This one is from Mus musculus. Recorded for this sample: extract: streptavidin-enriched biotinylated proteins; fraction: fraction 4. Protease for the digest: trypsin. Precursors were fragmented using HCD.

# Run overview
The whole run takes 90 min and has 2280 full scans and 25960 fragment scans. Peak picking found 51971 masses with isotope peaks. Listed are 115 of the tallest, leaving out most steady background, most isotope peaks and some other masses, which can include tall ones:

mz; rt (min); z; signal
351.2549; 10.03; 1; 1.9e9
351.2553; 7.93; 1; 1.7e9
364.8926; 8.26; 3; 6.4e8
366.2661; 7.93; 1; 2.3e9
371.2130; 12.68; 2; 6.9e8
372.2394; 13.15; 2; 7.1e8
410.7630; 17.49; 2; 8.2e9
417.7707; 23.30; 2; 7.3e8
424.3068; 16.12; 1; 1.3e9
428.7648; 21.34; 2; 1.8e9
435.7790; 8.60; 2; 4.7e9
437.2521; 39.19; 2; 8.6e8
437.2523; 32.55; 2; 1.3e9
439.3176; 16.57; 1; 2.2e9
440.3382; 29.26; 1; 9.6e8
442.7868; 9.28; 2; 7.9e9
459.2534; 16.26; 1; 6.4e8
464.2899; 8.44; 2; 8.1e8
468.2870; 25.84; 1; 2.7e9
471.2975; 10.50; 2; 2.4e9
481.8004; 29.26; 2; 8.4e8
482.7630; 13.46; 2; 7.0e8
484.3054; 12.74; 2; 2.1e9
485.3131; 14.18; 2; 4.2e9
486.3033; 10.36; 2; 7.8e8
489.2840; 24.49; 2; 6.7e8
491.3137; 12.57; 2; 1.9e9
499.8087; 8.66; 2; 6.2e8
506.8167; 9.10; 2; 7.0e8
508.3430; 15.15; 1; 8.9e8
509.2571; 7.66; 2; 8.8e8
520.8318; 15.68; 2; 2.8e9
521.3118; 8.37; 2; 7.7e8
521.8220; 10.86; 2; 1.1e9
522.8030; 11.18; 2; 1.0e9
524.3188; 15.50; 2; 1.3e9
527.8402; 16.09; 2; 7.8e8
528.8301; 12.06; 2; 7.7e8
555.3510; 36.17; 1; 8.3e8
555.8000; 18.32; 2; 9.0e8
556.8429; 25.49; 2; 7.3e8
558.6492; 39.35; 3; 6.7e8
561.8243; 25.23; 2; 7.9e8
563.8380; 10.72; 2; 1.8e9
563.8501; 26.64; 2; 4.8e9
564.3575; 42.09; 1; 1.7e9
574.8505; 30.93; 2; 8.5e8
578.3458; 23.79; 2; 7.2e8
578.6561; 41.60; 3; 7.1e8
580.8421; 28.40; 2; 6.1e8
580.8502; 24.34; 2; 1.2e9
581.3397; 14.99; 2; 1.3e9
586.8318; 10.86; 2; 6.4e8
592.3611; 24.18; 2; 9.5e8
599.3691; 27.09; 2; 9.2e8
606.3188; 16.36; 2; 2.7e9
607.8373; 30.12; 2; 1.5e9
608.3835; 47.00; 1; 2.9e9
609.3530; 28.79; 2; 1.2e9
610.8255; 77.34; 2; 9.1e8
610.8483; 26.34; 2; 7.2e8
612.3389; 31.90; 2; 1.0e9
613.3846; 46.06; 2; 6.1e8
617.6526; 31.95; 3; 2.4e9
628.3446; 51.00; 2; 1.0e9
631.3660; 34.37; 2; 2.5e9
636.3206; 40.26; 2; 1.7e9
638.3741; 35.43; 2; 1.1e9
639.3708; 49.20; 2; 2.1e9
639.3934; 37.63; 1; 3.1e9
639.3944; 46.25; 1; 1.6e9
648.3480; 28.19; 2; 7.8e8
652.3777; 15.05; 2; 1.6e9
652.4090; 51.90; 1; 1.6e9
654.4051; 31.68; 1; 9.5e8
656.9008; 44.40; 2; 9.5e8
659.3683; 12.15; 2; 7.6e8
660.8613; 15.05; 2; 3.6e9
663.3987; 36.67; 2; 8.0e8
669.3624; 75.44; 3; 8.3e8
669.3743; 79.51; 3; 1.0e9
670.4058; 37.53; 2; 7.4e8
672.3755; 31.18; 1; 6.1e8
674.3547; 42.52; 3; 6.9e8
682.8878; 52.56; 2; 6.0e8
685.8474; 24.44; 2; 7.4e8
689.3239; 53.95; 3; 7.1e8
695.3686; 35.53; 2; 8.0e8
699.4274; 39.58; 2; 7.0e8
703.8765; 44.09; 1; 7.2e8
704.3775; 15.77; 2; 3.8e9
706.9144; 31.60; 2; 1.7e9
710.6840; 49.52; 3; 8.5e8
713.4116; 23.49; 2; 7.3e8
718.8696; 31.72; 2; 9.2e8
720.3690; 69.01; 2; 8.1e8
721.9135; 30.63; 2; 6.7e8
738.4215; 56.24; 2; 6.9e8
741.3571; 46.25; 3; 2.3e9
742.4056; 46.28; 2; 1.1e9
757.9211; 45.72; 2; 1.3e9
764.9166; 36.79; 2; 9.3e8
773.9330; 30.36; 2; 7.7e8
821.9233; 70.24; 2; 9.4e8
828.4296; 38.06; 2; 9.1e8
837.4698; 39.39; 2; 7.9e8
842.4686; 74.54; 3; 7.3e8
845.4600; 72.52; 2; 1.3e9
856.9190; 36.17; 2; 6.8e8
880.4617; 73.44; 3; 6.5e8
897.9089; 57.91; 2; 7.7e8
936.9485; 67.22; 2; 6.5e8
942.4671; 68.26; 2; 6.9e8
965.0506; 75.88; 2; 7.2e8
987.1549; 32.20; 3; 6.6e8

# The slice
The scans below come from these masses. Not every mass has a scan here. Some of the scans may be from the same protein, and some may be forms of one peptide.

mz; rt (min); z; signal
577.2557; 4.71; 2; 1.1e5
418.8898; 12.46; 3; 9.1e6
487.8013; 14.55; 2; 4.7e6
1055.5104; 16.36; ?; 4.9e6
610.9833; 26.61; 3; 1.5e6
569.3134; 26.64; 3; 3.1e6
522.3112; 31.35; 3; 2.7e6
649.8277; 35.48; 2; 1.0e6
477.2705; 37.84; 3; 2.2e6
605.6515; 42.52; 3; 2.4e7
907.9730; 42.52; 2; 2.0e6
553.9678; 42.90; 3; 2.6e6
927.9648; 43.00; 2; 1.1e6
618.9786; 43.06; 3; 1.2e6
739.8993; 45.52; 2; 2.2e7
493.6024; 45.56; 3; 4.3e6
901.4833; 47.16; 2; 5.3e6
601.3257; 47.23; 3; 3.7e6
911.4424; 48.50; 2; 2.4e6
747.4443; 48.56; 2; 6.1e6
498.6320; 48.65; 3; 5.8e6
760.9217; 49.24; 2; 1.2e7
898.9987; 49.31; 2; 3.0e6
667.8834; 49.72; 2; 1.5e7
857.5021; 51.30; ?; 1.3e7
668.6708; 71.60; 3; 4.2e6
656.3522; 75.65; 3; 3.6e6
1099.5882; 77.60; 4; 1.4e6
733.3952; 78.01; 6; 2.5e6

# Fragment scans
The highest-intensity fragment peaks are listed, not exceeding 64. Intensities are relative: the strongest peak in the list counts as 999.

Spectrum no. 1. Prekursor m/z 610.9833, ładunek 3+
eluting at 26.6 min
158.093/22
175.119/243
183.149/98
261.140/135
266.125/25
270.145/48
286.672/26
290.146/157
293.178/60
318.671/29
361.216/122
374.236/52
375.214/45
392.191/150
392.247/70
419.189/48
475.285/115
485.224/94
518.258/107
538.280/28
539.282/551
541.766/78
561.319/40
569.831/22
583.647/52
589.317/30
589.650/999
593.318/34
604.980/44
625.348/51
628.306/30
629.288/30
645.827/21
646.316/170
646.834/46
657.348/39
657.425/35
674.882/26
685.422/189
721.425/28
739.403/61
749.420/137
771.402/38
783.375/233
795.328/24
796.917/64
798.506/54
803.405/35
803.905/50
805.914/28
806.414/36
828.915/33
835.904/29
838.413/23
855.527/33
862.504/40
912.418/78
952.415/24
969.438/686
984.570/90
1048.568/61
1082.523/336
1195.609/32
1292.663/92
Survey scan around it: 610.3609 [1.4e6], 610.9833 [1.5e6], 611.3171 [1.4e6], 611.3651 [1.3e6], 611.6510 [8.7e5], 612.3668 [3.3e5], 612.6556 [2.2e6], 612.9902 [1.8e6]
Peak assignments: 175.119 y1 +R; 290.146 y2 +D; 419.189 y3 +E; 518.258 y4 +V; 646.316 y5 +Q; 783.375 y6 +H; 392.191 y6²⁺; 912.418 y7 +E; 969.438 y8 +G; 485.224 y8²⁺; 1082.523 y9 +I; 541.766 y9²⁺; 1195.609 y10 +L; 1292.663 y11 +P; 646.834 y11²⁺; 392.247 b1 +[+304.2071]-S; 539.282 b2 +M[+15.9949]; 749.420 b4 +PL; 862.504 b5 +I; 1048.568 b7 +GE; 593.318 b8²⁺ +H; 657.348 b9²⁺ +Q; 771.402 b11²⁺ +VE; 828.915 b12²⁺ +D; 158.093 y1-NH3; 628.306 y5-H2O; 629.288 y5-NH3; 952.415 y8-NH3; 475.285 b2-CH4SO; 685.422 b4-CH4SO; 798.506 b5-CH4SO; 855.527 b6-CH4SO; 984.570 b7-CH4SO; 721.425 a4; 589.650 prec-CH4SO³⁺; 604.980 prec-H2O³⁺; 266.125 int(HQ)
Matches:
  [+304.2071]-SM[+15.9949]PLIGEHQVEDR, very high
Source protein: Synapsin-2 (Syn2, Q64332)

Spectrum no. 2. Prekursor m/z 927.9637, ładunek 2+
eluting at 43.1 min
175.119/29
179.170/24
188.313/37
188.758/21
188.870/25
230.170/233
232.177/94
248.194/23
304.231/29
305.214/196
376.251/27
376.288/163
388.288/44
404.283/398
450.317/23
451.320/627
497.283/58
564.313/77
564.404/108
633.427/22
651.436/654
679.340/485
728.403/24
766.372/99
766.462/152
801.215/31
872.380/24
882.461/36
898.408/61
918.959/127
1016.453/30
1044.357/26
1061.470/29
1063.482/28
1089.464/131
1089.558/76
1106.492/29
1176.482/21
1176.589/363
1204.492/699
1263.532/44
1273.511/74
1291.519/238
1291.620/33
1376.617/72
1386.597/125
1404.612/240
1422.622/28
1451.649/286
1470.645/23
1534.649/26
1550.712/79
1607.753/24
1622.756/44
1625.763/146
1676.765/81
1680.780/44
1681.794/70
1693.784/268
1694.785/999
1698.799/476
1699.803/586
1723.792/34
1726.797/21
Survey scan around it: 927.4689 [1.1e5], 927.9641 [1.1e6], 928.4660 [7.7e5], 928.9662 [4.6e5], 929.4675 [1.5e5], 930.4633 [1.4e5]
Peak assignments: 451.320 y1 +K[+304.2071]; 564.404 y2 +I; 651.436 y3 +S; 766.462 y4 +D; 1089.558 y6 +C[+57.0215]Y; 1176.589 y7 +S; 1291.620 y8 +D; 1451.649 y9 +C[+57.0215]; 404.283 b1 +[+304.2071]-V; 564.313 b2 +C[+57.0215]; 679.340 b3 +D; 766.372 b4 +S; 1089.464 b6 +C[+57.0215]Y; 1204.492 b7 +D; 1291.519 b8 +S; 1404.612 b9 +I; 633.427 y3-H2O; 1273.511 b8-H2O; 1386.597 b9-H2O; 376.288 a1; 1061.470 a6; 1263.532 a8; 1376.617 a9; 918.959 prec-H2O²⁺; 305.214 cleaved tag
Matches:
  [+304.2071]-VC[+57.0215]DSC[+57.0215]YDSIK[+304.2071], very high
Source protein: WD repeat and FYVE domain-containing protein 1 (Wdfy1, E9Q4P1)

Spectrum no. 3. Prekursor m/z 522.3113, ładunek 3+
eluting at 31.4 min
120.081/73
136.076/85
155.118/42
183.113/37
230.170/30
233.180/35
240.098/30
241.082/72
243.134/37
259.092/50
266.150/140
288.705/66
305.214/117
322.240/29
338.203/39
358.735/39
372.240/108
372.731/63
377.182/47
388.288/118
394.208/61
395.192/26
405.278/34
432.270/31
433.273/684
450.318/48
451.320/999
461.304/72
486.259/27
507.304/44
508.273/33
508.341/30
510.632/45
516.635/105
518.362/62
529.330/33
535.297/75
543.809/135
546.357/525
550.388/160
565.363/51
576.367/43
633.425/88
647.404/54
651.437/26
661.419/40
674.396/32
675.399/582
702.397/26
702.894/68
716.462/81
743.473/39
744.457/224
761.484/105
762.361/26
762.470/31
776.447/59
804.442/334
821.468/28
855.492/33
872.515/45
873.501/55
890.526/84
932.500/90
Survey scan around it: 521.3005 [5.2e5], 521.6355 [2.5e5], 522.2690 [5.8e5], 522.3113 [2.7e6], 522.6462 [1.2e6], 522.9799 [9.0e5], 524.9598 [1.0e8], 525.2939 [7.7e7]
Peak assignments: 451.320 y1 +K[+304.2071]; 550.388 y2 +V; 633.425 y3 +T[-18.0106]; 761.484 y4 +Q; 890.526 y5 +E; 433.273 b1 +[+304.2071]-Q; 546.357 b2 +I; 675.399 b3 +E; 804.442 b4 +E; 932.500 b5 +Q; 743.473 y4-H2O; 744.457 y4-NH3; 372.240 y4-H2O²⁺; 372.731 y4-NH3²⁺; 872.515 y5-H2O; 873.501 y5-NH3; 529.330 b2-NH3; 405.278 a1; 518.362 a2; 647.404 a3; 776.447 a4; 516.635 prec-NH3³⁺; 155.118 int(T[-18.0106]V-CO); 183.113 int(T[-18.0106]V); 241.082 int(EE-H2O); 243.134 int(IE); 259.092 int(EE); 305.214 cleaved tag
Matches:
  [+304.2071]-QIEEQT[-18.0106]VK[+304.2071], high
Source protein: Radixin (Rdx, P26043)

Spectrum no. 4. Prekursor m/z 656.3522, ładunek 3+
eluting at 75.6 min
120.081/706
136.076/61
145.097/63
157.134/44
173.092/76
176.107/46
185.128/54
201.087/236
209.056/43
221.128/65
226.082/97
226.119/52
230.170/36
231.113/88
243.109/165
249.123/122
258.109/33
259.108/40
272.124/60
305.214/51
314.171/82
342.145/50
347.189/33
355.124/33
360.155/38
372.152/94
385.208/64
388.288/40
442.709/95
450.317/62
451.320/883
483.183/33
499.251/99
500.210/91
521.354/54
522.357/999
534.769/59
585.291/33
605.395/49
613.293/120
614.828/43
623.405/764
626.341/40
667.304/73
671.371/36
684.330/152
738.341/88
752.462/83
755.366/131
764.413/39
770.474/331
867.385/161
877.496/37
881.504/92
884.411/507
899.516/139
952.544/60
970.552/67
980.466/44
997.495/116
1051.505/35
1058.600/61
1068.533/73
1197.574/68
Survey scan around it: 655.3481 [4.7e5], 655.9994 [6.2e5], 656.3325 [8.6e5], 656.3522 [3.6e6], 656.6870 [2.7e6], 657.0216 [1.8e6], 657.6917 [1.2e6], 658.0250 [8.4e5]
Peak assignments: 451.320 y1 +K[+304.2071]; 522.357 y2 +A; 623.405 y3 +T; 770.474 y4 +F; 899.516 y5 +E; 970.552 y6 +A; 243.109 b2 +NQ; 372.152 b3 +E; 500.210 b4 +Q; 613.293 b5 +L; 684.330 b6 +A; 755.366 b7 +A; 884.411 b8 +E; 997.495 b9 +L; 1068.533 b10 +A; 1197.574 b11 +E; 605.395 y3-H2O; 752.462 y4-H2O; 881.504 y5-H2O; 952.544 y6-H2O; 226.082 b2-NH3; 355.124 b3-NH3; 483.183 b4-NH3; 667.304 b6-NH3; 738.341 b7-NH3; 867.385 b8-NH3; 980.466 b9-NH3; 1051.505 b10-NH3; 145.097 int(TA-CO); 157.134 int(LA-CO); 173.092 int(TA); 185.128 int(LA); 201.087 int(AE); 221.128 int(FT-CO); 231.113 int(FT-H2O); 249.123 int(FT); 258.109 int(QE); 272.124 int(AAE); 314.171 int(AEL); 385.208 int(LAAE); 499.251 int(QEQL); 120.081 Imm-F; 305.214 cleaved tag
Matches:
  NQEQLAAELAEFTAK[+304.2071], very high
Source protein: Radixin (Rdx, P26043)

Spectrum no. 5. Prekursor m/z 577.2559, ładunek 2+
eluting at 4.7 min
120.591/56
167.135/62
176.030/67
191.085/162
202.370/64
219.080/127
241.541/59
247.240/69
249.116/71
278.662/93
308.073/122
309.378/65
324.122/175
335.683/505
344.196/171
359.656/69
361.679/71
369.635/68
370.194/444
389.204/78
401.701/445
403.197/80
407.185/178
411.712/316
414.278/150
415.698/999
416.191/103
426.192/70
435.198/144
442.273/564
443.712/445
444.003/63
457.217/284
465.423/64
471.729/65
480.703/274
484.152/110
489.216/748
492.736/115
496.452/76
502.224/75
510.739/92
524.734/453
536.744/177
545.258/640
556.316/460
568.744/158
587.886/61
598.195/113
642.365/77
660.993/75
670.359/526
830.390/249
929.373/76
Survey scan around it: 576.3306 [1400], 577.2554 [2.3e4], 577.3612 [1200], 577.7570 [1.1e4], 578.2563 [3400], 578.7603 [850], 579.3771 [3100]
Peak assignments: 324.122 y3 +M[+15.9949]AS; 484.152 y4 +C[+57.0215]; 598.195 y5 +N; 442.273 b1 +[+304.2071]-H; 556.316 b2 +N; 670.359 b3 +N; 830.390 b4 +C[+57.0215]; 415.698 b4²⁺; 489.216 b5²⁺ +M[+15.9949]; 524.734 b6²⁺ +A; 407.185 b4-NH3²⁺; 480.703 b5-NH3²⁺; 414.278 a1; 642.365 a3; 545.258 prec-CH4SO²⁺; 568.744 prec-NH3²⁺; 191.085 int(M[+15.9949]A-CO); 219.080 int(M[+15.9949]A); 308.073 int(C[+57.0215]M[+15.9949])
Matches:
  [+304.2071]-HNNC[+57.0215]M[+15.9949]AS, very high
Source protein: Creatine kinase U-type, mitochondrial (Ckmt1, P30275)

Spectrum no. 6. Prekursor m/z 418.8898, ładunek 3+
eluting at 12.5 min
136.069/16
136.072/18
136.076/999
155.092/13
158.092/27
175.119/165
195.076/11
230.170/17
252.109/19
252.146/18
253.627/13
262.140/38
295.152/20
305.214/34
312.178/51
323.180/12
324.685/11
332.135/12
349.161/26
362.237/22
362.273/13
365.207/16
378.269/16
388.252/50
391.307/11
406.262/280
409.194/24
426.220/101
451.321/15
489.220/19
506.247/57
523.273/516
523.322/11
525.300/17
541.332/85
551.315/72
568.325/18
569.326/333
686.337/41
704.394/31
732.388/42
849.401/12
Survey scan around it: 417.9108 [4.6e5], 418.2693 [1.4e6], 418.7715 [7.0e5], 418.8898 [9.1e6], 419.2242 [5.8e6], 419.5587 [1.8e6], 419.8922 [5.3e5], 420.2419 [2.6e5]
Peak assignments: 175.119 y1 +R; 312.178 y2 +H; 426.220 y3 +N; 523.273 y4 +P; 262.140 y4²⁺; 686.337 y5 +Y; 849.401 y6 +Y; 406.262 b1 +[+304.2071]-T; 569.326 b2 +Y; 732.388 b3 +Y; 158.092 y1-NH3; 295.152 y2-NH3; 409.194 y3-NH3; 506.247 y4-NH3; 253.627 y4-NH3²⁺; 551.315 b2-H2O; 378.269 a1; 541.332 a2; 704.394 a3; 252.109 int(NH); 349.161 int(PNH); 136.076 Imm-Y; 305.214 cleaved tag
Matches:
  [+304.2071]-TYYPNHR, very high
Source protein: Synapsin-2 (Syn2, Q64332)

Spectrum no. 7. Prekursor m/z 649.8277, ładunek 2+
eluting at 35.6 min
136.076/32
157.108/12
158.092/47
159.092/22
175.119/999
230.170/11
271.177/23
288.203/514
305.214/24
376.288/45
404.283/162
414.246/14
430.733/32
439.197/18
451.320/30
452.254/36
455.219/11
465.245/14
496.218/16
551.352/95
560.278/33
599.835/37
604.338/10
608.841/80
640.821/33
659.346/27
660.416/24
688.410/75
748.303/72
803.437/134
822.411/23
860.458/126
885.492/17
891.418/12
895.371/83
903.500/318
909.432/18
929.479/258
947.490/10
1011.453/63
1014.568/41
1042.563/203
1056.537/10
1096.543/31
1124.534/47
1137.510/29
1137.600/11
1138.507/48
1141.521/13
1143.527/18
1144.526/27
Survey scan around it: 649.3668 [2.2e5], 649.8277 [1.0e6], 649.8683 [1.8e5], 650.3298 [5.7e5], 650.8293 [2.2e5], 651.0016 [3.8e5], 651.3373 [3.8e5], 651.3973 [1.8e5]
Peak assignments: 175.119 y1 +R; 288.203 y2 +L; 439.197 y3 +C[+47.9847]; 496.218 y4 +G; 748.303 y6 +HD; 895.371 y7 +F; 404.283 b1 +[+304.2071]-V; 551.352 b2 +F; 688.410 b3 +H; 803.437 b4 +D; 860.458 b5 +G; 430.733 b5²⁺; 1011.453 b6 +C[+47.9847]; 1124.534 b7 +L; 157.108 y1-H2O; 158.092 y1-NH3; 271.177 y2-NH3; 376.288 a1; 660.416 a3; 1096.543 a7; 640.821 prec-H2O²⁺; 305.214 cleaved tag
Matches:
  [+304.2071]-VFHDGC[+47.9847]LR, high
Source protein: PHD finger protein 24 (Phf24, Q80TL4)

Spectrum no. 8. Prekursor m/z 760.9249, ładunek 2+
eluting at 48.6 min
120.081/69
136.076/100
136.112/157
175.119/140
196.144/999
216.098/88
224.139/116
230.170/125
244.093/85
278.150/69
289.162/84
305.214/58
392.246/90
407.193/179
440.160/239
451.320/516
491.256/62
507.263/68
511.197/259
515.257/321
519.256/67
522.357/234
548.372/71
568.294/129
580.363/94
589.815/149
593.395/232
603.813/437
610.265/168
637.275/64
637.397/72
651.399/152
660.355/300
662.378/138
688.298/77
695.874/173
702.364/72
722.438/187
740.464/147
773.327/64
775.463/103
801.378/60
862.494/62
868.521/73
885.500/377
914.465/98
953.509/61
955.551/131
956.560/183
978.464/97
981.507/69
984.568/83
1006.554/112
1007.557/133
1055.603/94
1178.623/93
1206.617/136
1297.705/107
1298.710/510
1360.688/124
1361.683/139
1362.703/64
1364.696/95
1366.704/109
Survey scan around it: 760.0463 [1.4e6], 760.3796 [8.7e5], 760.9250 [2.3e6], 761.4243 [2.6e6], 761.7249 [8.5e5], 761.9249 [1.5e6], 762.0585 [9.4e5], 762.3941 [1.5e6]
Peak assignments: no assignments
Matches: unknown

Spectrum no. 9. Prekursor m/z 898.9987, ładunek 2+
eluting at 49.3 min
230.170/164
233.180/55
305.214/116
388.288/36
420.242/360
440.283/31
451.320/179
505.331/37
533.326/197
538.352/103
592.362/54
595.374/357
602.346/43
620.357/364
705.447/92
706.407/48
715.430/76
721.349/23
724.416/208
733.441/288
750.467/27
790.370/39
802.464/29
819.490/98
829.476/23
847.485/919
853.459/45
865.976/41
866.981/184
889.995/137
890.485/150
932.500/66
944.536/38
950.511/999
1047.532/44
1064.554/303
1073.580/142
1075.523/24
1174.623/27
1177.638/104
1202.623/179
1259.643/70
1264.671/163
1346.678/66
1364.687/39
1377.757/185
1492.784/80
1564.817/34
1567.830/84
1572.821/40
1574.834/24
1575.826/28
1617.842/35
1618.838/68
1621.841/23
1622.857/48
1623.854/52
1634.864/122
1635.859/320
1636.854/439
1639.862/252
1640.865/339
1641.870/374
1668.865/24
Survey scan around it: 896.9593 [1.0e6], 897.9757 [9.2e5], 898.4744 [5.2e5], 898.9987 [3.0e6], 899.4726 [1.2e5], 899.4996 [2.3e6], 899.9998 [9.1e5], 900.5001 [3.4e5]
Peak assignments: 451.320 y1 +K[+304.2071]; 538.352 y2 +S; 595.374 y3 +G; 724.416 y4 +E; 853.459 y5 +E; 950.511 y6 +P; 1064.554 y7 +N; 1177.638 y8 +L; 1264.671 y9 +S; 1377.757 y10 +L; 420.242 b1 +[+304.2071]-D; 533.326 b2 +L; 620.357 b3 +S; 733.441 b4 +L; 847.485 b5 +N; 944.536 b6 +P; 1073.580 b7 +E; 1202.623 b8 +E; 1259.643 b9 +G; 1346.678 b10 +S; 706.407 y4-H2O; 932.500 y6-H2O; 1047.532 y7-NH3; 602.346 b3-H2O; 715.430 b4-H2O; 829.476 b5-H2O; 505.331 a2; 592.362 a3; 705.447 a4; 819.490 a5; 1174.623 a8; 889.995 prec-H2O²⁺; 890.485 prec-NH3²⁺; 305.214 cleaved tag
Matches:
  [+304.2071]-DLSLNPEEGSK[+304.2071], very high
Source protein: Proline-rich transmembrane protein 2 (Prrt2, E9PUL5)

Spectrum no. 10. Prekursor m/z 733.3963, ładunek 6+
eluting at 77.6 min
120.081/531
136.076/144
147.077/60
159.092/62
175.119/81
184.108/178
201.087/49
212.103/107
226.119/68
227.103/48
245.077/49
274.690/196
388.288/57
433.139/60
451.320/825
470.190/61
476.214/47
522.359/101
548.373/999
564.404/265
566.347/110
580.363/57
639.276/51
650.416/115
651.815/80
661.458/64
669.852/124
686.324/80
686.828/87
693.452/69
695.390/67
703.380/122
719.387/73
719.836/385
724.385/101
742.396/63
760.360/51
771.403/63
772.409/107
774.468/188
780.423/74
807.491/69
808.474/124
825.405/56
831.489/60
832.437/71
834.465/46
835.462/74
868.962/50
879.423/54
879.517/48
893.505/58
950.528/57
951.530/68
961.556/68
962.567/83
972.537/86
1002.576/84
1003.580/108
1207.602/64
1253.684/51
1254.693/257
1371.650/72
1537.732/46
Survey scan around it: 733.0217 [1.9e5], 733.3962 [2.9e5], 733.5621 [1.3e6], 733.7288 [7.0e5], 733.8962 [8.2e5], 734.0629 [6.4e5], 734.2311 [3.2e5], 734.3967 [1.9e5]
Peak assignments: 451.320 y1 +K[+304.2071]; 548.373 y2 +P; 274.690 y2²⁺; 1003.580 y7; 834.465 y15²⁺; 669.852 b10²⁺; 719.387 b11²⁺ +V; 868.962 b14²⁺ +VAE; 212.103 int(GPG); 470.190 int(DQPE)
Matches:
  [+304.2071]-HSEEGLGPVQVVAEIPDQPEALQPGPGITAAPVDSGPK[+304.2071], low
Source protein: Proline-rich transmembrane protein 2 (Prrt2, E9PUL5), if the peptide is right

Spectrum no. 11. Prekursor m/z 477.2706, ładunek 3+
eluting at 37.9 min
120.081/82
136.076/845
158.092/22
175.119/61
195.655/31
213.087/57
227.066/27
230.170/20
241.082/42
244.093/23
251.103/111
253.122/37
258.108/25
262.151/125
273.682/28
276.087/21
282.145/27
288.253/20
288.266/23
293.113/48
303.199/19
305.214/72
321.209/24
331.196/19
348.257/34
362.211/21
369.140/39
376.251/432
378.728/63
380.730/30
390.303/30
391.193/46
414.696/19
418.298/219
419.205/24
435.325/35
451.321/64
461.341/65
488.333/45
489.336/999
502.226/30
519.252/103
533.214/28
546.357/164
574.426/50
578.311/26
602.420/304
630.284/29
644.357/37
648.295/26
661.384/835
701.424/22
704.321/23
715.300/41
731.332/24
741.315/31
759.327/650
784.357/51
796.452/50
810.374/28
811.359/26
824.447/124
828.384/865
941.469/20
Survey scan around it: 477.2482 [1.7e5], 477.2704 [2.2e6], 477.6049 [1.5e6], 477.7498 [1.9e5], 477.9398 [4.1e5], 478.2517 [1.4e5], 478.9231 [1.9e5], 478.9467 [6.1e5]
Peak assignments: 175.119 y1 +R; 262.151 y2 +S; 391.193 y3 +E; 519.252 y4 +Q; 648.295 y5 +E; 731.332 y6 +T[-18.0106]; 828.384 y7 +P; 414.696 y7²⁺; 941.469 y8 +L; 376.251 b1 +[+304.2071]-A; 489.336 b2 +L; 602.420 b3 +L; 158.092 y1-NH3; 502.226 y4-NH3; 630.284 y5-H2O; 810.374 y7-H2O; 811.359 y7-NH3; 348.257 a1; 461.341 a2; 574.426 a3; 213.087 int(T[-18.0106]E); 258.108 int(EQ); 305.214 cleaved tag
Matches:
  [+304.2071]-ALLPT[-18.0106]EQESR, high
Source protein: PHD finger protein 24 (Phf24, Q80TL4)

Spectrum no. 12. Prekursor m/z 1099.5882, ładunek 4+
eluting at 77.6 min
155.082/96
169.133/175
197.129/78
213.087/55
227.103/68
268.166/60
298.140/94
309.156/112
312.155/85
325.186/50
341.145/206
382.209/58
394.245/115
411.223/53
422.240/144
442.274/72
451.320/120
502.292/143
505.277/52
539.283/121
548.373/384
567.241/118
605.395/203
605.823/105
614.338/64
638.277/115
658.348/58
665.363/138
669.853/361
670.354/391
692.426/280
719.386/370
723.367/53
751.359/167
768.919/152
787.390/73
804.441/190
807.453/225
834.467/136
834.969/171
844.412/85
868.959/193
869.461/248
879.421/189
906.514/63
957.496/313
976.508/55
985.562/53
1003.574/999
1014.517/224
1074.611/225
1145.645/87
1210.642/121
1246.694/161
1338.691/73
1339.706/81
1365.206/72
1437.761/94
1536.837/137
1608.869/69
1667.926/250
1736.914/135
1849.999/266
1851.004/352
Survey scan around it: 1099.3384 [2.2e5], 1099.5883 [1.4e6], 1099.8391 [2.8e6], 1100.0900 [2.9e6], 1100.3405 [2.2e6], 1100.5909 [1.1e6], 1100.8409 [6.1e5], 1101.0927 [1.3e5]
Peak assignments: 451.320 y1 +K[+304.2071]; 548.373 y2 +P; 605.395 y3 +G; 692.426 y4 +S; 807.453 y5 +D; 906.514 y6 +V; 1003.574 y7 +P; 502.292 y7²⁺; 1074.611 y8 +A; 1145.645 y9 +A; 1246.694 y10 +T; 1667.926 y15; 834.467 y15²⁺; 442.274 b1 +[+304.2071]-H; 658.348 b3 +SE; 787.390 b4 +E; 844.412 b5 +G; 957.496 b6 +L; 1014.517 b7 +G; 1210.642 b9 +PV; 605.823 b9²⁺; 1338.691 b10 +Q; 669.853 b10²⁺; 1437.761 b11 +V; 719.386 b11²⁺; 1536.837 b12 +V; 768.919 b12²⁺; 804.441 b13²⁺ +A; 1736.914 b14 +E; 868.959 b14²⁺; 1849.999 b15 +I; 985.562 y7-H2O; 155.082 int(GP); 169.133 int(PV-CO); 197.129 int(PV); 213.087 int(PD); 227.103 int(PE); 268.166 int(LGP); 298.140 int(PEA); 309.156 int(PGPG); 312.155 int(PVD); 325.186 int(PVQ); 341.145 int(PDQ); 382.209 int(GPVQ); 411.223 int(AEIP); 422.240 int(PGPGI); 539.283 int(PEALQ); 567.241 int(PDQPE); 638.277 int(PDQPEA); 670.354 b10²⁺ isotope; 834.969 y15²⁺ isotope; 869.461 b14²⁺ isotope; 1339.706 b10 isotope; 1851.004 b15 isotope
Matches:
  [+304.2071]-HSEEGLGPVQVVAEIPDQPEALQPGPGITAAPVDSGPK[+304.2071], very high
Source protein: Proline-rich transmembrane protein 2 (Prrt2, E9PUL5)

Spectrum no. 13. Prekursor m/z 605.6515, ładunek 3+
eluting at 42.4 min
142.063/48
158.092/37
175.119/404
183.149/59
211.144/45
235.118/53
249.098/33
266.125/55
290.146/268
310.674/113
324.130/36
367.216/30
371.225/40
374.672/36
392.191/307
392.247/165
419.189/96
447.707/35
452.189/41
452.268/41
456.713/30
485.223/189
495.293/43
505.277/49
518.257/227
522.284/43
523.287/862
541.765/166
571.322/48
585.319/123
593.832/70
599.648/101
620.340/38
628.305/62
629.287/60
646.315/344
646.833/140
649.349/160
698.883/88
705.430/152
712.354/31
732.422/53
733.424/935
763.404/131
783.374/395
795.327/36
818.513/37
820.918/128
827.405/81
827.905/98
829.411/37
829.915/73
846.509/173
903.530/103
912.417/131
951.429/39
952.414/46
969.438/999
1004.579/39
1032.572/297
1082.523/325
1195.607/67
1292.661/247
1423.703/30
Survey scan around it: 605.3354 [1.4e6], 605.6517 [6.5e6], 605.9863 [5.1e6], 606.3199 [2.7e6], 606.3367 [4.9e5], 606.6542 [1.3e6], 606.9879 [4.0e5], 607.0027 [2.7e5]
Against scan 1, this peptide measures about 16.00 Da lighter. Shared peaks include that scan's y7, y8, y8²⁺, y9, y9²⁺, y10, y11 and y11²⁺. Shifted by that mass, divided by the ion's charge: that scan's b2 to 523.287, b4 to 733.424, b5 to 846.509, b7 to 1032.572, b8²⁺ to 585.319.
Peak assignments: 175.119 y1 +R; 290.146 y2 +D; 419.189 y3 +E; 518.257 y4 +V; 646.315 y5 +Q; 783.374 y6 +H; 392.191 y6²⁺; 912.417 y7 +E; 456.713 y7²⁺; 969.438 y8 +G; 485.223 y8²⁺; 1082.523 y9 +I; 541.765 y9²⁺; 1195.607 y10 +L; 1292.661 y11 +P; 646.833 y11²⁺; 1423.703 y12 +M; 712.354 y12²⁺; 392.247 b1 +[+304.2071]-S; 523.287 b2 +M; 620.340 b3 +P; 733.424 b4 +L; 846.509 b5 +I; 903.530 b6 +G; 1032.572 b7 +E; 585.319 b8²⁺ +H; 649.349 b9²⁺ +Q; 698.883 b10²⁺ +V; 763.404 b11²⁺ +E; 820.918 b12²⁺ +D; 158.092 y1-NH3; 628.305 y5-H2O; 629.287 y5-NH3; 447.707 y7-H2O²⁺; 951.429 y8-H2O; 952.414 y8-NH3; 505.277 b2-H2O; 495.293 a2; 705.430 a4; 818.513 a5; 1004.579 a7; 599.648 prec-H2O³⁺; 183.149 int(PL-CO); 211.144 int(PL); 266.125 int(HQ); 324.130 int(GEH); 452.189 int(GEHQ)
Matches:
  [+304.2071]-SMPLIGEHQVEDR, very high
Source protein: Synapsin-2 (Syn2, Q64332)

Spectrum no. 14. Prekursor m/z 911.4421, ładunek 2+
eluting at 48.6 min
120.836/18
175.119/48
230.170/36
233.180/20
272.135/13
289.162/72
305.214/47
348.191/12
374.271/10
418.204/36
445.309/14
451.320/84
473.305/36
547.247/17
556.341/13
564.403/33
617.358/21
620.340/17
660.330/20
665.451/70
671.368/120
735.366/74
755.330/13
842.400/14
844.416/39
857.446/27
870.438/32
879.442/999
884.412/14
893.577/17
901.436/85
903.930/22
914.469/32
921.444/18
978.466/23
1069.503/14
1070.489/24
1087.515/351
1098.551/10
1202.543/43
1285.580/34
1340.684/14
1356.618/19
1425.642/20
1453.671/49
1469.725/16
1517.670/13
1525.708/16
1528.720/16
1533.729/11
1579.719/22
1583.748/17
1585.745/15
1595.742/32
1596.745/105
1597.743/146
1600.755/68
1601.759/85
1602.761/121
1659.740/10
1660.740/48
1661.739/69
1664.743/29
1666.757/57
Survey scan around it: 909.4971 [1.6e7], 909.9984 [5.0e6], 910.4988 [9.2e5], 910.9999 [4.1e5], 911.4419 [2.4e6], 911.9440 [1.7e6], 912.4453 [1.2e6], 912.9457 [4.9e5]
Peak assignments: 175.119 y1 +R; 289.162 y2 +N; 418.204 y3 +E; 547.247 y4 +E; 660.330 y5 +L; 844.416 y7 +PS; 901.436 y8 +G; 1087.515 y9 +W; 1202.543 y10 +D; 473.305 b2 +[+304.2071]-PA; 620.340 b3 +M[+15.9949]; 735.366 b4 +D; 921.444 b5 +W; 978.466 b6 +G; 1533.729 b11; 272.135 y2-NH3; 884.412 y8-NH3; 1069.503 y9-H2O; 1070.489 y9-NH3; 1285.580 y11-CH4SO; 1356.618 y12-CH4SO; 556.341 b3-CH4SO; 671.368 b4-CH4SO; 857.446 b5-CH4SO; 914.469 b6-CH4SO; 1098.551 b8-CH4SO; 1340.684 b10-CH4SO; 1469.725 b11-CH4SO; 374.271 a1; 445.309 a2; 879.442 prec-CH4SO²⁺; 305.214 cleaved tag
Matches:
  [+304.2071]-PAM[+15.9949]DWGPSLEENR, very high
Source protein: Sodium-dependent proline transporter (Slc6a7, Q6PGE7)

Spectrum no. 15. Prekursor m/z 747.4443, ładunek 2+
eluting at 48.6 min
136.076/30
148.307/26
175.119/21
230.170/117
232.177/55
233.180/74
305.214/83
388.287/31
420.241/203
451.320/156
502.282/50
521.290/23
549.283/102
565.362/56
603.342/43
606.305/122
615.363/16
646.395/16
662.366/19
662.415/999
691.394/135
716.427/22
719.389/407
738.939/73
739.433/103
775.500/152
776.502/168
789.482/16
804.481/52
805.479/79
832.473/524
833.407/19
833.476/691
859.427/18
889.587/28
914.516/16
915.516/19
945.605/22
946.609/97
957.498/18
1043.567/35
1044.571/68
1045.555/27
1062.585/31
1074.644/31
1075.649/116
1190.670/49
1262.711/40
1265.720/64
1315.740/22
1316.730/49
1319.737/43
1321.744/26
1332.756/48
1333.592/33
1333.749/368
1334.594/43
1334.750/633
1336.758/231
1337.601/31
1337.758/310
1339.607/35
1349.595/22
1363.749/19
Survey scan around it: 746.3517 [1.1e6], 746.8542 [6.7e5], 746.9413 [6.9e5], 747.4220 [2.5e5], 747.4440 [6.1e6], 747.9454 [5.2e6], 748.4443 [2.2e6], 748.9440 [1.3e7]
Peak assignments: 451.320 y1 +K[+304.2071]; 565.362 y2 +N; 662.415 y3 +P; 775.500 y4 +L; 945.605 y6 +GL; 1074.644 y7 +E; 420.241 b1 +[+304.2071]-D; 549.283 b2 +E; 606.305 b3 +G; 719.389 b4 +L; 832.473 b5 +L; 1043.567 b7 +PN; 521.290 a2; 691.394 a4; 804.481 a5; 305.214 cleaved tag
Matches:
  [+304.2071]-DEGLLPNK[+304.2071], very high
Source protein: Leucine carboxyl methyltransferase 1 (Lcmt1, A2RTH5)

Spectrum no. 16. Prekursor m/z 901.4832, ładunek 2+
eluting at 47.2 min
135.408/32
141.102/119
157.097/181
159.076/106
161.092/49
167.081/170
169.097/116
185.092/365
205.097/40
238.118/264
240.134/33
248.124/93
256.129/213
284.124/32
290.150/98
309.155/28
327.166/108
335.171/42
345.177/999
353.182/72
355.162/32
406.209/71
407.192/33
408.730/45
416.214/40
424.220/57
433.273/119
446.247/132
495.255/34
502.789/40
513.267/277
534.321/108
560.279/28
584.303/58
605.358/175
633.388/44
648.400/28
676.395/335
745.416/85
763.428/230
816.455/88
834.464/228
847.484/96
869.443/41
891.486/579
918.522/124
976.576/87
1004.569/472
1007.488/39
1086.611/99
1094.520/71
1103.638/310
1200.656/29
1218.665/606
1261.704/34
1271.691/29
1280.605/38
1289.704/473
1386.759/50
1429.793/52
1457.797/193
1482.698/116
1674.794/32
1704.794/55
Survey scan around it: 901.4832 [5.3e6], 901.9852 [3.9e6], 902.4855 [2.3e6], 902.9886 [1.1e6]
Peak assignments: 161.092 y2 +AA; 248.124 y3 +S; 345.177 y4 +P; 416.214 y5 +A; 513.267 y6 +P; 584.303 y7 +A; 433.273 b1 +[+304.2071]-Q; 534.321 b2 +T; 605.358 b3 +A; 676.395 b4 +A; 763.428 b5 +S; 834.464 b6 +A; 891.486 b7 +G; 1004.569 b8 +L; 1103.638 b9 +V; 1218.665 b10 +D; 1289.704 b11 +A; 1386.759 b12 +P; 1457.797 b13 +A; 327.166 y4-H2O; 495.255 y6-H2O; 745.416 b5-H2O; 816.455 b6-H2O; 1086.611 b9-NH3; 1200.656 b10-H2O; 1271.691 b11-H2O; 648.400 a4; 976.576 a8; 1261.704 a11; 1429.793 a13; 141.102 int(AP-CO); 157.097 int(PS-CO); 159.076 int(AS); 167.081 int(PS-H2O); 169.097 int(AP); 185.092 int(PS); 238.118 int(APS-H2O); 240.134 int(APA); 256.129 int(APS); 284.124 int(DAP); 353.182 int(PAPS); 355.162 int(DAPA); 424.220 int(PAPSA)
Matches:
  [+304.2071]-QTAASAGLVDAPAPSAA, very high
Source protein: Synapsin-2 (Syn2, Q64332)

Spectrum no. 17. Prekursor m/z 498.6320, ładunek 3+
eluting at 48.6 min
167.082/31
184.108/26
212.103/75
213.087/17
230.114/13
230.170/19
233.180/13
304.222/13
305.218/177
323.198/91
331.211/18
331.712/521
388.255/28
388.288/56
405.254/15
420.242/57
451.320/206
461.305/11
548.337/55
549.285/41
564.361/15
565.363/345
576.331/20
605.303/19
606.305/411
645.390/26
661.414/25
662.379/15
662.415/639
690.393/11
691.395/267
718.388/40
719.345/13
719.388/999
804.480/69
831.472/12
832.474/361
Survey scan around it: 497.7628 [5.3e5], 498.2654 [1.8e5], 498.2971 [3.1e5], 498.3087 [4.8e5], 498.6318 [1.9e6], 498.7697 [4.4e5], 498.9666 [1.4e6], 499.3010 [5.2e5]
The same neutral mass as scan 15, at another charge and at about the same time. Recurring here: scan 15's b1, b2, b3, b4, b5, y1, y2 and y3.
Peak assignments: 451.320 y1 +K[+304.2071]; 565.363 y2 +N; 662.415 y3 +P; 331.712 y3²⁺; 388.255 y4²⁺ +L; 420.242 b1 +[+304.2071]-D; 549.285 b2 +E; 606.305 b3 +G; 719.388 b4 +L; 832.474 b5 +L; 548.337 y2-NH3; 645.390 y3-NH3; 323.198 y3-NH3²⁺; 691.395 a4; 804.480 a5; 184.108 int(PN-CO); 212.103 int(PN)
Matches:
  [+304.2071]-DEGLLPNK[+304.2071], very high
Source protein: Leucine carboxyl methyltransferase 1 (Lcmt1, A2RTH5)

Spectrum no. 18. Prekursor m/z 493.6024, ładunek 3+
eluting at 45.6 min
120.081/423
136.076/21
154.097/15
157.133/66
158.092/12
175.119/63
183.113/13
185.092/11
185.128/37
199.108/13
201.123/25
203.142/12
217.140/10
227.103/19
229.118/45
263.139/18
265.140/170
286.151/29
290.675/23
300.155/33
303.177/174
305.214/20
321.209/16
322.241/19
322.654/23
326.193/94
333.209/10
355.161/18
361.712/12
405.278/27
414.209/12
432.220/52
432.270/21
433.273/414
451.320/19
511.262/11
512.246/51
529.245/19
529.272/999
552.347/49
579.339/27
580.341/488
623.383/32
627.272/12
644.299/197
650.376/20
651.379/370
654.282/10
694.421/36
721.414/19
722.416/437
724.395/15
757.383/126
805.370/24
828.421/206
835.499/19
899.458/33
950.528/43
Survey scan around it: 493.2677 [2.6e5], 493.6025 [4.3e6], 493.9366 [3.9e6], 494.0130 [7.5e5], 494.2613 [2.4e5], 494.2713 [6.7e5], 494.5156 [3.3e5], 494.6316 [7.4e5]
Peak assignments: 175.119 y1 +R; 303.177 y2 +Q; 432.220 y3 +E; 529.272 y4 +P; 265.140 y4²⁺; 644.299 y5 +D; 322.654 y5²⁺; 757.383 y6 +L; 828.421 y7 +A; 899.458 y8 +A; 433.273 b1 +[+304.2071]-Q; 580.341 b2 +F; 651.379 b3 +A; 722.416 b4 +A; 835.499 b5 +L; 950.528 b6 +D; 158.092 y1-NH3; 286.151 y2-NH3; 414.209 y3-H2O; 511.262 y4-H2O; 512.246 y4-NH3; 627.272 y5-NH3; 405.278 a1; 552.347 a2; 623.383 a3; 694.421 a4; 157.133 int(AL-CO); 185.128 int(AL); 199.108 int(PE-CO); 201.123 int(LD-CO); 227.103 int(PE); 229.118 int(LD); 300.155 int(ALD); 355.161 int(PEQ); 120.081 Imm-F; 305.214 cleaved tag
Matches:
  [+304.2071]-QFAALDPEQR, very high
Source protein: PHD finger protein 24 (Phf24, Q80TL4)

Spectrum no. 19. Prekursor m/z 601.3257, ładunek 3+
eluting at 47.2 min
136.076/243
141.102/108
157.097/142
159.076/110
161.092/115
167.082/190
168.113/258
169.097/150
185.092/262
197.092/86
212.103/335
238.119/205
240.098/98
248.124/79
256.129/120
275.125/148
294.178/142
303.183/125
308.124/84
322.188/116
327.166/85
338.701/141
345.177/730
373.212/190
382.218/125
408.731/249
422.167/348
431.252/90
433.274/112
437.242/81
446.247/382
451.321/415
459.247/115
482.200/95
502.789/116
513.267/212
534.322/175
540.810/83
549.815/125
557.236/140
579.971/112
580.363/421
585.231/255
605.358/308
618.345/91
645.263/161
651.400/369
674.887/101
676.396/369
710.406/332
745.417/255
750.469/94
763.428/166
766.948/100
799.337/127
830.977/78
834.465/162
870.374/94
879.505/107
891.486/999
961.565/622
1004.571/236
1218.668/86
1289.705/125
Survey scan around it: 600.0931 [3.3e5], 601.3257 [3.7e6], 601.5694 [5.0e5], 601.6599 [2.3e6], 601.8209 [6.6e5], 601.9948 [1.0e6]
Same neutral mass as scan 16, in a different charge state and at about the same time. Recurring here: that scan's b7, b8, b10, b11, y2, y3, y4 and y6.
Peak assignments: 161.092 y2 +AA; 248.124 y3 +S; 345.177 y4 +P; 513.267 y6 +PA; 433.274 b1 +[+304.2071]-Q; 534.322 b2 +T; 605.358 b3 +A; 676.396 b4 +A; 763.428 b5 +S; 834.465 b6 +A; 891.486 b7 +G; 1004.571 b8 +L; 1218.668 b10 +VD; 1289.705 b11 +A; 327.166 y4-H2O; 745.417 b5-H2O; 238.119 int(APS-H2O); 256.129 int(APS)
Matches:
  [+304.2071]-QTAASAGLVDAPAPSAA, very high
Source protein: Synapsin-2 (Syn2, Q64332)

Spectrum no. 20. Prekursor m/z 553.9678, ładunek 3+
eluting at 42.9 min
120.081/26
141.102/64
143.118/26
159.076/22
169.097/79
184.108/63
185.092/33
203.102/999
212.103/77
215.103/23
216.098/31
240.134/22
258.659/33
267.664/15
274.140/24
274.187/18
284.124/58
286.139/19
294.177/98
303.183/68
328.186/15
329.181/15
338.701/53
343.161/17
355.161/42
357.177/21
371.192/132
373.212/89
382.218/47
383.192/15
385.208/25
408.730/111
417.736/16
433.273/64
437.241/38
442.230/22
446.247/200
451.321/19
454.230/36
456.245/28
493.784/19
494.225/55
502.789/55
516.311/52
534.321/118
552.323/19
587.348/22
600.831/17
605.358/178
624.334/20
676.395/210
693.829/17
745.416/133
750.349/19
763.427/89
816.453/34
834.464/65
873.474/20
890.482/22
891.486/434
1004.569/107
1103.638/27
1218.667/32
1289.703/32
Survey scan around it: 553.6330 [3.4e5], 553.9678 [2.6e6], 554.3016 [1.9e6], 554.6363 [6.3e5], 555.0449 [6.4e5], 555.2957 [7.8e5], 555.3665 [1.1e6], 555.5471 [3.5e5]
Against scan 16, the neutral mass is about 142.07 Da lighter. The peaks in common include that scan's b4, b5, b6, b7, b8, b9, b10 and b11. Shifted by that mass: that scan's y4 to 203.102 (y2 here), y5 to 274.140 (y3 here), y6 to 371.192 (y4 here), y7 to 442.230 (y5 here).
Peak assignments: 203.102 y2 +PS; 274.140 y3 +A; 371.192 y4 +P; 442.230 y5 +A; 433.273 b1 +[+304.2071]-Q; 534.321 b2 +T; 605.358 b3 +A; 676.395 b4 +A; 763.427 b5 +S; 834.464 b6 +A; 891.486 b7 +G; 1004.569 b8 +L; 1103.638 b9 +V; 1218.667 b10 +D; 1289.703 b11 +A; 185.092 y2-H2O; 516.311 b2-H2O; 587.348 b3-H2O; 745.416 b5-H2O; 816.453 b6-H2O; 873.474 b7-H2O; 141.102 int(AP-CO); 159.076 int(AS); 169.097 int(AP); 215.103 int(VD); 216.098 int(SAG); 240.134 int(APA); 284.124 int(DAP); 286.139 int(VDA); 328.186 int(LVD); 329.181 int(SAGL); 355.161 int(DAPA); 383.192 int(VDAP); 385.208 int(GLVD)
Matches:
  [+304.2071]-QTAASAGLVDAPAPS, very high
Source protein: Synapsin-2 (Syn2, Q64332)

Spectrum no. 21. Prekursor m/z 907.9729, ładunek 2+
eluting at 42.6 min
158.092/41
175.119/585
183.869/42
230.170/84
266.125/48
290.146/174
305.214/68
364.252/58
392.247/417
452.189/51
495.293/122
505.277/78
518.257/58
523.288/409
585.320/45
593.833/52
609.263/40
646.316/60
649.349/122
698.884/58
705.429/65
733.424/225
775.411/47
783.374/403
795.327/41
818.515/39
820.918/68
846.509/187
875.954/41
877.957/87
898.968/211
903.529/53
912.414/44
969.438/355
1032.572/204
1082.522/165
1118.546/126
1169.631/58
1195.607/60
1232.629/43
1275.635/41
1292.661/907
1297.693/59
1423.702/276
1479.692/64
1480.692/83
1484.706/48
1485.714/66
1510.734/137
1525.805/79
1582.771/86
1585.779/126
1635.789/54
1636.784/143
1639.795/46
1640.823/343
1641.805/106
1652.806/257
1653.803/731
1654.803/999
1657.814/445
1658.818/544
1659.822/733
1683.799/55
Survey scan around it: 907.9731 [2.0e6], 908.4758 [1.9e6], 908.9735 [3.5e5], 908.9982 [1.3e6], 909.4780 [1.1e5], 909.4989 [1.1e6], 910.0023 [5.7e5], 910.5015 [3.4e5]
Same neutral mass as scan 13, in a different charge state and at about the same time. Recurring here: scan 13's y5, y6, y7, y8, y9, y10, y11 and y12.
Peak assignments: 175.119 y1 +R; 290.146 y2 +D; 518.257 y4 +VE; 646.316 y5 +Q; 783.374 y6 +H; 912.414 y7 +E; 969.438 y8 +G; 1082.522 y9 +I; 1195.607 y10 +L; 1292.661 y11 +P; 1423.702 y12 +M; 392.247 b1 +[+304.2071]-S; 523.288 b2 +M; 733.424 b4 +PL; 846.509 b5 +I; 903.529 b6 +G; 1032.572 b7 +E; 1169.631 b8 +H; 585.320 b8²⁺; 1297.693 b9 +Q; 649.349 b9²⁺; 698.884 b10²⁺ +V; 1525.805 b11 +E; 1640.823 b12 +D; 820.918 b12²⁺; 158.092 y1-NH3; 1275.635 y11-NH3; 505.277 b2-H2O; 364.252 a1; 495.293 a2; 705.429 a4; 818.515 a5; 898.968 prec-H2O²⁺; 266.125 int(HQ); 452.189 int(GEHQ); 305.214 cleaved tag
Matches:
  [+304.2071]-SMPLIGEHQVEDR, very high
Source protein: Synapsin-2 (Syn2, Q64332)

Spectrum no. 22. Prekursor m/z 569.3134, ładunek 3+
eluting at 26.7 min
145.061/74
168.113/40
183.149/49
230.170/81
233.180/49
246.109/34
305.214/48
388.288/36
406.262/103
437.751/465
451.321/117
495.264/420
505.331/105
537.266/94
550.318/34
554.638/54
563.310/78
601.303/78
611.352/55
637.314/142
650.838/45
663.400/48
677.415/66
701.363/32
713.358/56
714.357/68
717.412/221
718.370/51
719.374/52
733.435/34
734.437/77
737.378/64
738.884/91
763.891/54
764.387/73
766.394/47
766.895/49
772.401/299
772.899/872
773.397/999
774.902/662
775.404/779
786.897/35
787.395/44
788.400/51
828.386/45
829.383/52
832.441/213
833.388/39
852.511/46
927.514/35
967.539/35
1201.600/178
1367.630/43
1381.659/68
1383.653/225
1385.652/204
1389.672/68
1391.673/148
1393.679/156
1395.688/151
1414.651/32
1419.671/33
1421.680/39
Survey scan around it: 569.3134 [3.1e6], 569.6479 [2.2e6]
Peak assignments: no assignments
Matches: none found

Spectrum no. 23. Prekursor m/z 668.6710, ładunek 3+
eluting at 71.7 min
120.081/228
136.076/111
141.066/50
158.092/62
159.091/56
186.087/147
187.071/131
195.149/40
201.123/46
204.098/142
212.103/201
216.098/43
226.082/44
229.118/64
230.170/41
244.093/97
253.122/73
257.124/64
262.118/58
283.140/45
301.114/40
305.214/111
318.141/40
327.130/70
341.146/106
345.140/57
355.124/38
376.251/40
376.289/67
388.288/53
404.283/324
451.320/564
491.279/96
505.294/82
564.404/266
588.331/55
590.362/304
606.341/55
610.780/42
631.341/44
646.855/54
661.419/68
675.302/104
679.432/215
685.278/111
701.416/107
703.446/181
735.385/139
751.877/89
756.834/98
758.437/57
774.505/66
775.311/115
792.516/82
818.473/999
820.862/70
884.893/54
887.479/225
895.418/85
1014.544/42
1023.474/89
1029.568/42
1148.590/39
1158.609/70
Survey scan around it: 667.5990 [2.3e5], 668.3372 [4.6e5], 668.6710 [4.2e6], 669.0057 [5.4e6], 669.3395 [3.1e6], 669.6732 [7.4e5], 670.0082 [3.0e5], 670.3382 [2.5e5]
Peak assignments: 204.098 y2 +AN; 318.141 y3 +N; 404.283 b1 +[+304.2071]-V; 590.362 b2 +W; 703.446 b3 +L; 818.473 b4 +D; 1029.568 b6 +PN; 1158.609 b7 +E; 186.087 y2-H2O; 187.071 y2-NH3; 301.114 y3-NH3; 376.289 a1; 257.124 int(ANA); 327.130 int(DPN); 341.146 int(PNE); 345.140 int(NET); 685.278 int(PNETNE); 159.091 Imm-W; 305.214 cleaved tag
Matches:
  [+304.2071]-VWLDPNETNEIANAN, very high
Source protein: Large ribosomal subunit protein eL19 (Rpl19, P84099)

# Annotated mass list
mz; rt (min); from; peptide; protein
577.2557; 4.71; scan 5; [+304.2071]-HNNC[+57.0215]M[+15.9949]AS; Ckmt1
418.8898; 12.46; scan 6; [+304.2071]-TYYPNHR; Syn2
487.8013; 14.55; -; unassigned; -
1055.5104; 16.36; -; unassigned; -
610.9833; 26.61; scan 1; [+304.2071]-SM[+15.9949]PLIGEHQVEDR; Syn2
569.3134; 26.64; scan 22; unassigned; -
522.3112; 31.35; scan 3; [+304.2071]-QIEEQT[-18.0106]VK[+304.2071]; Rdx
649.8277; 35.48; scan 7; [+304.2071]-VFHDGC[+47.9847]LR; Phf24
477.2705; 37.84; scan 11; [+304.2071]-ALLPT[-18.0106]EQESR; Phf24
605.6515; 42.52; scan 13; [+304.2071]-SMPLIGEHQVEDR; Syn2
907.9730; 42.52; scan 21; [+304.2071]-SMPLIGEHQVEDR; Syn2
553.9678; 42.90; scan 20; [+304.2071]-QTAASAGLVDAPAPS; Syn2
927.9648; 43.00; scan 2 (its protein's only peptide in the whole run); [+304.2071]-VC[+57.0215]DSC[+57.0215]YDSIK[+304.2071]; Wdfy1 (rests on one peptide)
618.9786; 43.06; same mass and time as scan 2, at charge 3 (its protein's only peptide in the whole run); [+304.2071]-VC[+57.0215]DSC[+57.0215]YDSIK[+304.2071]; Wdfy1 (rests on one peptide)
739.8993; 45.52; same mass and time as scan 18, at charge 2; [+304.2071]-QFAALDPEQR; Phf24
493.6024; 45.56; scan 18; [+304.2071]-QFAALDPEQR; Phf24
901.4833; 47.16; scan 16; [+304.2071]-QTAASAGLVDAPAPSAA; Syn2
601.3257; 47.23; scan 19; [+304.2071]-QTAASAGLVDAPAPSAA; Syn2
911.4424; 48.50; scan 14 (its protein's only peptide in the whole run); [+304.2071]-PAM[+15.9949]DWGPSLEENR; Slc6a7 (rests on one peptide)
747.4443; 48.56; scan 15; [+304.2071]-DEGLLPNK[+304.2071]; Lcmt1
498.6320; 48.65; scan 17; [+304.2071]-DEGLLPNK[+304.2071]; Lcmt1
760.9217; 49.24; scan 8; unassigned; -
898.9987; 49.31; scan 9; [+304.2071]-DLSLNPEEGSK[+304.2071]; Prrt2
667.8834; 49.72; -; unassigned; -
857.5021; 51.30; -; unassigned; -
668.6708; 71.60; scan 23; [+304.2071]-VWLDPNETNEIANAN; Rpl19
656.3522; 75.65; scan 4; NQEQLAAELAEFTAK[+304.2071]; Rdx
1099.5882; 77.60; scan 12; [+304.2071]-HSEEGLGPVQVVAEIPDQPEALQPGPGITAAPVDSGPK[+304.2071]; Prrt2
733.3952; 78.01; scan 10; [+304.2071]-HSEEGLGPVQVVAEIPDQPEALQPGPGITAAPVDSGPK[+304.2071] (uncertain); Prrt2, if the peptide is right

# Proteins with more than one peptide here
- Scans 1, 6, 13, 16, 19, 20 and 21: 4 peptides of Synapsin-2 (Syn2, Q64332). These scans cover residues 94-110, 251-257 and 392-404 of its 586 residues.
- Scans 3 and 4: 2 peptides of Radixin (Rdx, P26043). These scans cover residues 353-360 and 413-427 of its 583 residues.
- Scans 7, 11 and 18: 3 peptides of PHD finger protein 24 (Phf24, Q80TL4). These scans cover residues 153-160, 251-260 and 360-369 of its 400 residues.
- Scans 9 and 12: 2 peptides of Proline-rich transmembrane protein 2 (Prrt2, E9PUL5). These scans cover residues 27-64 and 86-96 of its 346 residues. Scan 10 may belong here too.